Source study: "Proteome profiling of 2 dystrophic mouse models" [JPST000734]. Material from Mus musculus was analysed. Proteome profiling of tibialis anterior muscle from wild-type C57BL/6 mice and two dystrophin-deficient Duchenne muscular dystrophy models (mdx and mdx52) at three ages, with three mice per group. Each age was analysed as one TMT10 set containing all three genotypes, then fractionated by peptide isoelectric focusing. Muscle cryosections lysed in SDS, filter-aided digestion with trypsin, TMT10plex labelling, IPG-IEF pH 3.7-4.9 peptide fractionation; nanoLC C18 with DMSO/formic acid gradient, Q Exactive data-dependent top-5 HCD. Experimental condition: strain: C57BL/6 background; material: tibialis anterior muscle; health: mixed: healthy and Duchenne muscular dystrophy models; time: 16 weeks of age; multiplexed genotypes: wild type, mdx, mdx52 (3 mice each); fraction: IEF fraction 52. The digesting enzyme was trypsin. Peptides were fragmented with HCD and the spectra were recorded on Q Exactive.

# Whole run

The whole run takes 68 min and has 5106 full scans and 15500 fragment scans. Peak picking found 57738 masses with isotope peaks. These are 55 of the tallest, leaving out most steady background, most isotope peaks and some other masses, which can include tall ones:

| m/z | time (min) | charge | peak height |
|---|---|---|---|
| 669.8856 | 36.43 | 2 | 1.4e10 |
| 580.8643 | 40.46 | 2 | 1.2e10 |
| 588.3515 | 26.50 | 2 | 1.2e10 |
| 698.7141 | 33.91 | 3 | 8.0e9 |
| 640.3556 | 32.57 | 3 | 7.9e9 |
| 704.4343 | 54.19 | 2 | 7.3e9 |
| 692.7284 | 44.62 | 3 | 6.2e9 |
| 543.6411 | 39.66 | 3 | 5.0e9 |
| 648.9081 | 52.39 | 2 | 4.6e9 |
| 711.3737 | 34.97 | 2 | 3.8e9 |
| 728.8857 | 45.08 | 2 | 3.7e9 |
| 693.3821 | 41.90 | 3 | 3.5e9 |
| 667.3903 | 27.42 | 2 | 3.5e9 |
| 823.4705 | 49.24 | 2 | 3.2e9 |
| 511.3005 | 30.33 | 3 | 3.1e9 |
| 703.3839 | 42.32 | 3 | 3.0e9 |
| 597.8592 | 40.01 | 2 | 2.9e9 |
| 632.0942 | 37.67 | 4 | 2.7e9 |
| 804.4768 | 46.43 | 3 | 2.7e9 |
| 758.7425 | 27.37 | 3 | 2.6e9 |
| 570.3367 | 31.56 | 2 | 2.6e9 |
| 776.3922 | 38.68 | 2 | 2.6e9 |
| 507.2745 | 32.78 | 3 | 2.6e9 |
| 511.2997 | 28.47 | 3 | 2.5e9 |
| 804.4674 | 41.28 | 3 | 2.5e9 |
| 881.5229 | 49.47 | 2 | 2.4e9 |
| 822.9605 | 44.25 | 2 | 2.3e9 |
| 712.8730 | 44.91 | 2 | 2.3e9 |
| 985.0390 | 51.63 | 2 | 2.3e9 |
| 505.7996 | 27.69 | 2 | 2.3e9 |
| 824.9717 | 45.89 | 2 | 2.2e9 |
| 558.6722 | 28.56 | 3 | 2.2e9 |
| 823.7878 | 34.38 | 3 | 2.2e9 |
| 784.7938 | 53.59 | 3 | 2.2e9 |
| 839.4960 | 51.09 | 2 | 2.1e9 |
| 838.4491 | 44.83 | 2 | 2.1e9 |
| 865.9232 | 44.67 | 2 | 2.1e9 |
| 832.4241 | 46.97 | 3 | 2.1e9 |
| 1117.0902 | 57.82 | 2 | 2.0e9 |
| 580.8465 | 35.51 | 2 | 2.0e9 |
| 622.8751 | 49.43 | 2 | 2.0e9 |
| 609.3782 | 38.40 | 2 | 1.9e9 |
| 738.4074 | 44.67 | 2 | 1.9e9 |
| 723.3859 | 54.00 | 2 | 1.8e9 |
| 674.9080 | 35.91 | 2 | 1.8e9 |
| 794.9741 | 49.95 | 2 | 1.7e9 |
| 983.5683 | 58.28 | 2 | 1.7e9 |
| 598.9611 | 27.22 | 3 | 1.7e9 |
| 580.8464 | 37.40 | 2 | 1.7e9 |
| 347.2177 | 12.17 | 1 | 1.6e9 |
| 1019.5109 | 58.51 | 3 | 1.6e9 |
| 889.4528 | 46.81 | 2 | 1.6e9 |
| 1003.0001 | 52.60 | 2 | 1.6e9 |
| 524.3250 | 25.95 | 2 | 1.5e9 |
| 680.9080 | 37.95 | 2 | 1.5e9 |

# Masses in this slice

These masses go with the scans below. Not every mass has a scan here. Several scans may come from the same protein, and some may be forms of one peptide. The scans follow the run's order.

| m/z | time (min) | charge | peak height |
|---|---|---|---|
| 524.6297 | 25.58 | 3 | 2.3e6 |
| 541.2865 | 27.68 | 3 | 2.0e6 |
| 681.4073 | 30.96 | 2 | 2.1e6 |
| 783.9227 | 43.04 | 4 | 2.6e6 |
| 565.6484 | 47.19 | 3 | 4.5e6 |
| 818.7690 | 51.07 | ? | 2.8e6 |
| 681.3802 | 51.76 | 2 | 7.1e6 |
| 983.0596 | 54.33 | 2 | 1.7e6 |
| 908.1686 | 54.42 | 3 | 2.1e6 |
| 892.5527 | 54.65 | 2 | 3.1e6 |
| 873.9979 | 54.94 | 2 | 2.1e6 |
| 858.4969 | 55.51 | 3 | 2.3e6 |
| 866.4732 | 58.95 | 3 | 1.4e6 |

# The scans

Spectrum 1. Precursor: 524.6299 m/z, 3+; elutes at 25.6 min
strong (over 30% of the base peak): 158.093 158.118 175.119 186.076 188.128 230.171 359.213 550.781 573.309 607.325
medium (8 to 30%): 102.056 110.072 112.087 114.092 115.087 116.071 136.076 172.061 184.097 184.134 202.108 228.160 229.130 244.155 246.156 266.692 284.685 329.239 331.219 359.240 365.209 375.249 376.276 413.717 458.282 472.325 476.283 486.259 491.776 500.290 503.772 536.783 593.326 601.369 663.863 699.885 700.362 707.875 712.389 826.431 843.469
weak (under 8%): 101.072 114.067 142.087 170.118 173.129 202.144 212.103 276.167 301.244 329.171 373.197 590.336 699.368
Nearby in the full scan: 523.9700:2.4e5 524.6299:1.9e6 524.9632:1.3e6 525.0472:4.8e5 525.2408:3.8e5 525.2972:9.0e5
What each peak is: {"y1+ +R": 175.119, "y2+ +A": 246.156, "y3+ +L": 359.240, "y4+ +L": 472.325, "y5+ +E": 601.369, "y8++ +RNQ": 500.290, "b1+ +(+229.16)-E": 359.213, "b2+ +V": 458.282, "b3+ +D": 573.309, "b4++ +R": 365.209, "b6++ +NQ": 486.259, "b7++ +E": 550.781, "b8++ +L": 607.325, "b9++ +L": 663.863, "y1-NH3+": 158.093, "y2-NH3+": 229.130, "y8-NH3++": 491.776, "b4-NH3+": 712.389, "b5-NH3+": 826.431, "b5-NH3++": 413.717, "a1+": 331.219, "Imm-Q": 101.072, "Imm-E": 102.056, "Imm-R-NH3": 112.087, "whole tag": 230.171}
Likeliest peptide: (+229.16)-EVDRNQELLAR 0.99
Protein: Mitotic spindle assembly checkpoint protein MAD1 (Mad1l1, Q9WTX8)

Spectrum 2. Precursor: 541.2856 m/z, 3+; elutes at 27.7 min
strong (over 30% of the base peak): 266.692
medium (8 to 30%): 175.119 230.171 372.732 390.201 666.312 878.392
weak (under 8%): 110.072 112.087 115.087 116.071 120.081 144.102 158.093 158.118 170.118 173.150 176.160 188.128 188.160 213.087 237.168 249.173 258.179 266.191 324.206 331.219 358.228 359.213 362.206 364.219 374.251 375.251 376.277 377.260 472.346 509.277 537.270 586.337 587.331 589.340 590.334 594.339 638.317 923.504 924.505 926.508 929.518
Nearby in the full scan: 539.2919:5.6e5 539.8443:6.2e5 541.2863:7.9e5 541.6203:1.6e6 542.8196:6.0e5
What each peak is: {"y1+ +R": 175.119, "y2++ +K(+229.16)": 266.692, "y3++ +D": 324.206, "y4++ +P": 372.732, "b1+ +(+229.16)-C(+57.02)": 390.201, "b2+ +F": 537.270, "b3+ +E": 666.312, "b5+ +PD": 878.392, "y1-NH3+": 158.093, "y2-NH3++": 258.179, "y4-NH3++": 364.219, "a1+": 362.206, "a2+": 509.277, "a3+": 638.317, "int. PD": 213.087, "Imm-R-NH3": 112.087, "Imm-F": 120.081, "whole tag": 230.171}
Likeliest peptide: (+229.16)-C(+57.02)FEPDPDK(+229.16)R 0.99
Protein: Mitogen-activated protein kinase kinase kinase 5 (Map3k5, O35099)

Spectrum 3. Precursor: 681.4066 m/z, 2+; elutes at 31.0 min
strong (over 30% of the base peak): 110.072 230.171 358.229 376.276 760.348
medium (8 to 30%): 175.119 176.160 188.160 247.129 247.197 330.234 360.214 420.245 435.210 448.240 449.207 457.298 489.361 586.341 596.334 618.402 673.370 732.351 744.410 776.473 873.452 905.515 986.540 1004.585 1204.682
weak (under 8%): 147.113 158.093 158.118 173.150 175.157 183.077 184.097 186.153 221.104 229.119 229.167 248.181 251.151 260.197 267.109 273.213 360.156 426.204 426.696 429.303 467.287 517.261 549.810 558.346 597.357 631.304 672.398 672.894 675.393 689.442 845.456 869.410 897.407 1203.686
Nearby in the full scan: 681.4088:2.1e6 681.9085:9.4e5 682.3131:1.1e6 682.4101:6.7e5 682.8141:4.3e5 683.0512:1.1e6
What each peak is: {"y1+ +K(+229.16)": 376.276, "y2+ +L": 489.361, "y3+ +E": 618.402, "y4+ +A": 689.442, "y5+ +S": 776.473, "y6+ +E": 905.515, "y7+ +V": 1004.585, "b1+ +(+229.16)-Q": 358.229, "b2+ +V": 457.298, "b3+ +E": 586.341, "b4+ +S": 673.370, "b5+ +A": 744.410, "b6+ +E": 873.452, "b7+ +L": 986.540, "a1+": 330.234, "a2+": 429.303, "a3+": 558.346, "a6+": 845.456, "p-H2O++": 672.398, "p-NH3++": 672.894, "whole tag": 230.171}
Likeliest peptide: (+229.16)-QVESAELK(+229.16) 0.99
Protein: Mitotic spindle assembly checkpoint protein MAD1 (Mad1l1, Q9WTX8)

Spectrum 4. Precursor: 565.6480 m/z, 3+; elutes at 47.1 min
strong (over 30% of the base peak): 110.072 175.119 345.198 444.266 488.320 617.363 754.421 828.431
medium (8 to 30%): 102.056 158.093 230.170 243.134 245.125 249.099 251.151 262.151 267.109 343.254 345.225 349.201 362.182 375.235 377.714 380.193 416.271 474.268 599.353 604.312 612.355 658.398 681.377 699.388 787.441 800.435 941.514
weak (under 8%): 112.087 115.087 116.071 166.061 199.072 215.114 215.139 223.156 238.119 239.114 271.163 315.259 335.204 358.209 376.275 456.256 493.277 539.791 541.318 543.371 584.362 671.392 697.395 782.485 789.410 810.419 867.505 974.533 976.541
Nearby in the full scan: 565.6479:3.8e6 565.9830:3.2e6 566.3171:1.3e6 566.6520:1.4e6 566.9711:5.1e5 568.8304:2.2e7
What each peak is: {"y1+ +R": 175.119, "y2+ +S": 262.151, "y3+ +L": 375.235, "y4+ +L": 488.320, "y5+ +E": 617.363, "y6+ +H": 754.421, "y6++": 377.714, "y7+ +L": 867.505, "b1+ +(+229.16)-D": 345.198, "b2+ +V": 444.266, "b3+ +P": 541.318, "b4+ +A": 612.355, "b5+ +S": 699.388, "b6+ +E": 828.431, "b7+ +L": 941.514, "b8++ +H": 539.791, "b9++ +E": 604.312, "y1-NH3+": 158.093, "y2-NH3+": 245.125, "y3-NH3+": 358.209, "y5-H2O+": 599.353, "b5-H2O+": 681.377, "b6-H2O+": 810.419, "a2+": 416.271, "a4+": 584.362, "a5+": 671.392, "a6+": 800.435, "int. EL-CO": 215.139, "int. LH-CO": 223.156, "int. HE-CO": 239.114, "int. EL": 243.134, "int. HE-H2O": 249.099, "int. LH": 251.151, "int. HE": 267.109, "int. ELH-H2O": 362.182, "int. ELH": 380.193, "int. LHEL": 493.277, "Imm-E": 102.056, "Imm-H": 110.072, "Imm-R-NH3": 112.087, "whole tag": 230.170}
Likeliest peptide: (+229.16)-DVPASELHELLSR 0.99
Protein: Serine/threonine-protein phosphatase 2A 56 kDa regulatory subunit beta isoform (Ppp2r5b, Q6PD28)

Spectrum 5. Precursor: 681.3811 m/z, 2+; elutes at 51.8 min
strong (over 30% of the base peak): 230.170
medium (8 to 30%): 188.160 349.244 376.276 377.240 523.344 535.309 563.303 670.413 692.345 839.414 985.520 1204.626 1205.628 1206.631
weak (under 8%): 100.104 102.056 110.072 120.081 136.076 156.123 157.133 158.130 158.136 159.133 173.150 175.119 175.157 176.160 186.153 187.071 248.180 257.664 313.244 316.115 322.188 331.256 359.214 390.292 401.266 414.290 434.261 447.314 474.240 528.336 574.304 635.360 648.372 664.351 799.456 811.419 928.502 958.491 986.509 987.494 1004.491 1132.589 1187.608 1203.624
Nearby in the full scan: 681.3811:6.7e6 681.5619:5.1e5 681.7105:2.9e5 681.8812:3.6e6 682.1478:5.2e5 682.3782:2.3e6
What each peak is: {"y1+ +K(+229.16)": 376.276, "y2+ +F": 523.344, "y3+ +F": 670.413, "y4+ +E": 799.456, "y5+ +E": 928.502, "y6+ +G": 985.520, "b1+ +(+229.16)-F": 377.240, "b2+ +G": 434.261, "b3+ +E": 563.303, "b4+ +E": 692.345, "b5+ +F": 839.414, "a1+": 349.244, "a3+": 535.309, "a4+": 664.351, "a5+": 811.419, "int. GEE": 316.115, "Imm-E": 102.056, "Imm-F": 120.081, "whole tag": 230.170}
Likeliest peptide: (+229.16)-FGEEFFK(+229.16) 0.99
Protein: Guanylate cyclase soluble subunit alpha-2 (Gucy1a2, F8VQK3)

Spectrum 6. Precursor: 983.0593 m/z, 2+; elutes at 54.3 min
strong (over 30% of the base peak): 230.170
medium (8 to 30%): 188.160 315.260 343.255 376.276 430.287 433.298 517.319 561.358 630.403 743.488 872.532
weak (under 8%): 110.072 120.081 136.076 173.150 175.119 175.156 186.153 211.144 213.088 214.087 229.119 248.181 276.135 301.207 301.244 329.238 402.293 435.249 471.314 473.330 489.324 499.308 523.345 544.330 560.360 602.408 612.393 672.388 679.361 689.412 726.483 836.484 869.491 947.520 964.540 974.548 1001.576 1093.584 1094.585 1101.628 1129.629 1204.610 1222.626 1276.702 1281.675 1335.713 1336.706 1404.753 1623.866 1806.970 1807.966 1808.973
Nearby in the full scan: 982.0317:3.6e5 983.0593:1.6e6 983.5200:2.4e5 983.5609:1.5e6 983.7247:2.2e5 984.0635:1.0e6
What each peak is: {"y1+ +K(+229.16)": 376.276, "y2+ +G": 433.298, "y3+ +Q": 561.358, "y4+ +Q": 689.412, "y5+ +F": 836.484, "y6+ +Q": 964.540, "y7+ +E": 1093.584, "y8+ +E": 1222.626, "y9+ +L": 1335.713, "b1+ +(+229.16)-I": 343.255, "b2+ +S": 430.287, "b3+ +S": 517.319, "b4+ +L": 630.403, "b5+ +L": 743.488, "b6+ +E": 872.532, "b7+ +E": 1001.576, "b8+ +Q": 1129.629, "b9+ +F": 1276.702, "b10+ +Q": 1404.753, "y3-NH3+": 544.330, "y4-NH3+": 672.388, "y6-NH3+": 947.520, "y8-H2O+": 1204.610, "b3-H2O+": 499.308, "b4-H2O+": 612.393, "a1+": 315.260, "a2+": 402.293, "a3+": 489.324, "a4+": 602.408, "p-NH3++": 974.548, "int. QF": 276.135, "Imm-F": 120.081, "whole tag": 230.170, "y7+ isotope": 1094.585, "y9+ isotope": 1336.706}
Likeliest peptide: (+229.16)-ISSLLEEQFQQGK(+229.16) 0.99
Protein: Small ribosomal subunit protein eS8 (Rps8, P62242)

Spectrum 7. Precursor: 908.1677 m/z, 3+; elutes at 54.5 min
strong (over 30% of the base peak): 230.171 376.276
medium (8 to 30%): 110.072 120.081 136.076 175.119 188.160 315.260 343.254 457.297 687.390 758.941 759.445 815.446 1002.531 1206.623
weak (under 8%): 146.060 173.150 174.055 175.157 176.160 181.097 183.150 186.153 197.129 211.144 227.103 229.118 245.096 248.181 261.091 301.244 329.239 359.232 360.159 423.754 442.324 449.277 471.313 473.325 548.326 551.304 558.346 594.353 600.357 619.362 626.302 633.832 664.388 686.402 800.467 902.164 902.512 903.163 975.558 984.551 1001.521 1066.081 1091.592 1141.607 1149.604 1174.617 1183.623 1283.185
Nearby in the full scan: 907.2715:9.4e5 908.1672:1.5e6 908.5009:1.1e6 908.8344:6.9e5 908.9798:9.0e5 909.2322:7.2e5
What each peak is: {"y1+ +K(+229.16)": 376.276, "y3+ +GD": 548.326, "y4+ +A": 619.362, "y12++": 758.941, "b1+ +(+229.16)-I": 343.254, "b2+ +N": 457.297, "b3+ +T": 558.346, "b4+ +Q": 686.402, "b5+ +E": 815.446, "b7+ +YL": 1091.592, "b8+ +D": 1206.623, "a1+": 315.260, "p-H2O+++": 902.164, "int. PM(+31.99)V": 360.159, "Imm-Y": 136.076, "whole tag": 230.171, "y12++ isotope": 759.445}
Likeliest peptide: (+229.16)-INTQEYLDVLGRPM(+31.99)VLAGDK(+229.16) 0.85
Protein: Voltage-dependent calcium channel subunit alpha-2/delta-1 (Cacna2d1, O08532)

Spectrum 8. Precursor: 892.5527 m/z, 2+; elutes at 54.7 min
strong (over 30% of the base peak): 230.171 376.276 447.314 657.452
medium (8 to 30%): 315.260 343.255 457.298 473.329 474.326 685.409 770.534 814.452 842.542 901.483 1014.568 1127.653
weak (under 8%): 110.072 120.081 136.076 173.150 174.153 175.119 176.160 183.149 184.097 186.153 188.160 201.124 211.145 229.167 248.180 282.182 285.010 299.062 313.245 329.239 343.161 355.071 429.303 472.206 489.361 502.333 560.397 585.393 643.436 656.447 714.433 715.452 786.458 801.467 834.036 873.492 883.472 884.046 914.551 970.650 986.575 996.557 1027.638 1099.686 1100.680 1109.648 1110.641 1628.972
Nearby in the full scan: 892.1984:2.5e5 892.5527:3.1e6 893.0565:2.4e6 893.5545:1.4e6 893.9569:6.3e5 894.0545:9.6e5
What each peak is: {"y1+ +K(+229.16)": 376.276, "y2+ +A": 447.314, "y3+ +I": 560.397, "y4+ +P": 657.452, "y5+ +L": 770.534, "y7+ +SL": 970.650, "y8+ +E": 1099.686, "b1+ +(+229.16)-I": 343.255, "b2+ +N": 457.298, "b3+ +K(+100.02)": 685.409, "b4+ +E": 814.452, "b5+ +S": 901.483, "b6+ +L": 1014.568, "b7+ +L": 1127.653, "b5-H2O+": 883.472, "b6-H2O+": 996.557, "b7-H2O+": 1109.648, "a1+": 315.260, "a2+": 429.303, "a4+": 786.458, "a5+": 873.492, "a6+": 986.575, "p-NH3++": 884.046, "int. LP-CO": 183.149, "int. SL": 201.124, "int. LP": 211.145, "int. PIA": 282.182, "int. NK(+100.02)": 343.161, "int. NK(+100.02)E": 472.206, "whole tag": 230.171, "y8+ isotope": 1100.680}
Likeliest peptide: (+229.16)-INK(+100.02)ESLLPIAK(+229.16) 0.90
Protein: UTP--glucose-1-phosphate uridylyltransferase (Ugp2, Q91ZJ5)

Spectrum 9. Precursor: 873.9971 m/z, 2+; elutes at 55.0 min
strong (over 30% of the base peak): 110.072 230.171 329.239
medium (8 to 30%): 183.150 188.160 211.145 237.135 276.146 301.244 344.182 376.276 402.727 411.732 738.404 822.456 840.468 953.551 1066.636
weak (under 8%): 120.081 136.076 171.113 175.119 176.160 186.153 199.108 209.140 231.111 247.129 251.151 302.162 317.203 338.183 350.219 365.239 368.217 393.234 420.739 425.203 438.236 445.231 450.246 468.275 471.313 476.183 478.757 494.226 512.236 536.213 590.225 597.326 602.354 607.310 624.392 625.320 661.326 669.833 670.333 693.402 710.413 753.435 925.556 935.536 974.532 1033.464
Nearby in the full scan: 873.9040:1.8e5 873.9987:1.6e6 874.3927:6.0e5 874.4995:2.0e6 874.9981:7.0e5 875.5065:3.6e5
What each peak is: {"y2+ +LD": 247.129, "y3+ +P": 344.182, "y4+ +T": 445.231, "b1+ +(+229.16)-V": 329.239, "b4+ +PPT": 624.392, "b5+ +E": 753.435, "b6+ +S": 840.468, "b7+ +I": 953.551, "b8+ +I": 1066.636, "b9++ +H": 602.354, "b6-H2O+": 822.456, "b7-H2O+": 935.536, "b11-H2O++": 693.402, "a1+": 301.244, "a7+": 925.556, "int. HVT": 338.183, "int. IHV": 350.219, "int. PPTE": 425.203, "int. PPTES": 512.236, "int. PPTESI": 625.320, "Imm-H": 110.072, "whole tag": 230.171}
Likeliest peptide: (+229.16)-VPPTESIIHVTPLD 0.99
Protein: Xin actin-binding repeat-containing protein 1 (Xirp1, O70373)

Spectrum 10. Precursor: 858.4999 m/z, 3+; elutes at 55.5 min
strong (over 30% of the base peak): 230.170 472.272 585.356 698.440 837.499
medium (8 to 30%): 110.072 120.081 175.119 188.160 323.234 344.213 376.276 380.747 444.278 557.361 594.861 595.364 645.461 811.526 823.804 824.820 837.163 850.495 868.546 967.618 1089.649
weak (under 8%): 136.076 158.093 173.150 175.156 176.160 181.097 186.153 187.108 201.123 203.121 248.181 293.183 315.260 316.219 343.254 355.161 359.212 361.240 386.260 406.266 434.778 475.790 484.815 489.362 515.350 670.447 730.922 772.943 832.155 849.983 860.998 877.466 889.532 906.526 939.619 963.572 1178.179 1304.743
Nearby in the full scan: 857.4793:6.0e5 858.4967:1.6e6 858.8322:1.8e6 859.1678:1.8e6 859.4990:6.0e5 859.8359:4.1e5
What each peak is: {"y1+ +R": 175.119, "y3+ +IK(+229.16)": 645.461, "y3++": 323.234, "y4++ +D": 380.747, "y5+ +E": 889.532, "y7+ +SL": 1089.649, "y8++ +V": 594.861, "b1+ +(+229.16)-N": 344.213, "b2+ +Q": 472.272, "b3+ +L": 585.356, "b4+ +I": 698.440, "b5+ +L": 811.526, "b6+ +G": 868.546, "b7+ +V": 967.618, "y1-NH3+": 158.093, "y2-NH3+": 515.350, "a1+": 316.219, "a2+": 444.278, "a3+": 557.361, "a4+": 670.447, "a7+": 939.619, "p-CH4SO+++": 837.163, "int. VS": 187.108, "int. SL": 201.123, "whole tag": 230.170, "y8++ isotope": 595.364}
Likeliest peptide: (+229.16)-NQLILGVM(+15.99)GVDVSLEDIK(+229.16)R 0.99
Protein: Voltage-dependent calcium channel subunit alpha-2/delta-1 (Cacna2d1, O08532)

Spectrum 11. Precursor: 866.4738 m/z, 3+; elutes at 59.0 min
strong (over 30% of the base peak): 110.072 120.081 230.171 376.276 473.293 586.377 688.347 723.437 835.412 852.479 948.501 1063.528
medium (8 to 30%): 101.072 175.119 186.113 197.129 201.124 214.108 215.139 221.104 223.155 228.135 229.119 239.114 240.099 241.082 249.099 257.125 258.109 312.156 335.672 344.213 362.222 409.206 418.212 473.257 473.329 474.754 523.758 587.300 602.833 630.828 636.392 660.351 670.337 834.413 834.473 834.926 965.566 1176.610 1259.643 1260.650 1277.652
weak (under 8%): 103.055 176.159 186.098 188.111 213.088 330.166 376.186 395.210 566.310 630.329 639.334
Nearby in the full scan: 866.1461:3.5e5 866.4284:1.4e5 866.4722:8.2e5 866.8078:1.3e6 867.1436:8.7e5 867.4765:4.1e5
What each peak is: {"y1+ +K(+229.16)": 376.276, "y2+ +N(-17.03)": 473.293, "y3+ +L": 586.377, "y4+ +H": 723.437, "y4++": 362.222, "y5+ +E": 852.479, "y6+ +I": 965.566, "b1+ +(+229.16)-N": 344.213, "b2+ +E": 473.257, "b3+ +N": 587.300, "b4+ +T": 688.347, "b5+ +F": 835.412, "b6+ +L": 948.501, "b7+ +D": 1063.528, "b8+ +L": 1176.610, "b9+ +T": 1277.652, "y5-H2O+": 834.473, "y8-NH3++": 602.833, "b4-H2O+": 670.337, "b9-H2O+": 1259.643, "a4+": 660.351, "int. LT-H2O": 197.129, "int. TV": 201.124, "int. LT": 215.139, "int. VQ": 228.135, "int. LD": 229.119, "int. QQ": 257.125, "int. DLT-H2O": 312.156, "int. DLT": 330.166, "int. FLD": 376.186, "Imm-Q": 101.072, "Imm-H": 110.072, "Imm-F": 120.081, "whole tag": 230.171, "b9-H2O+ isotope": 1260.650}
Likeliest peptide: (+229.16)-NENTFLDLTVQQIEHLN(-17.03)K(+229.16) 0.75
Protein: UTP--glucose-1-phosphate uridylyltransferase (Ugp2, Q91ZJ5), if the peptide is right

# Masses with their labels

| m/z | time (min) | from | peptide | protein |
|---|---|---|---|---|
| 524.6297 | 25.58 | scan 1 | (+229.16)-EVDRNQELLAR | Mad1l1 |
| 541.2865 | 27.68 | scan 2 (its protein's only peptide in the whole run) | (+229.16)-C(+57.02)FEPDPDK(+229.16)R | Map3k5 (rests on one peptide) |
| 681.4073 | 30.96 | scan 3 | (+229.16)-QVESAELK(+229.16) | Mad1l1 |
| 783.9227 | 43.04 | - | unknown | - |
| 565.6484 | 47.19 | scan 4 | (+229.16)-DVPASELHELLSR | Ppp2r5b |
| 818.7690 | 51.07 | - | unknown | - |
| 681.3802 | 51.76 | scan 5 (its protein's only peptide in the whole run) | (+229.16)-FGEEFFK(+229.16) | Gucy1a2 (rests on one peptide) |
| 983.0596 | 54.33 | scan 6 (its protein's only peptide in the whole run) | (+229.16)-ISSLLEEQFQQGK(+229.16) | Rps8 (rests on one peptide) |
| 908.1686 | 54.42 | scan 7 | (+229.16)-INTQEYLDVLGRPM(+31.99)VLAGDK(+229.16) | Cacna2d1 |
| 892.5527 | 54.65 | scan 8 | (+229.16)-INK(+100.02)ESLLPIAK(+229.16) | Ugp2 |
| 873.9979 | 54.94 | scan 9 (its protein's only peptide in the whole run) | (+229.16)-VPPTESIIHVTPLD | Xirp1 (rests on one peptide) |
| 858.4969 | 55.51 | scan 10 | (+229.16)-NQLILGVM(+15.99)GVDVSLEDIK(+229.16)R | Cacna2d1 |
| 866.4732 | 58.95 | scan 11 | (+229.16)-NENTFLDLTVQQIEHLN(-17.03)K(+229.16) (uncertain) | Ugp2, if the peptide is right |

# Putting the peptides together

- Scans 1 and 3: 2 peptides of Mitotic spindle assembly checkpoint protein MAD1 (Mad1l1, Q9WTX8). These scans cover residues 99-109 and 606-613 of its 717 residues.
- Scans 7 and 10: 2 peptides of Voltage-dependent calcium channel subunit alpha-2/delta-1 (Cacna2d1, O08532). These scans cover residues 421-440 and 481-499 of its 1103 residues.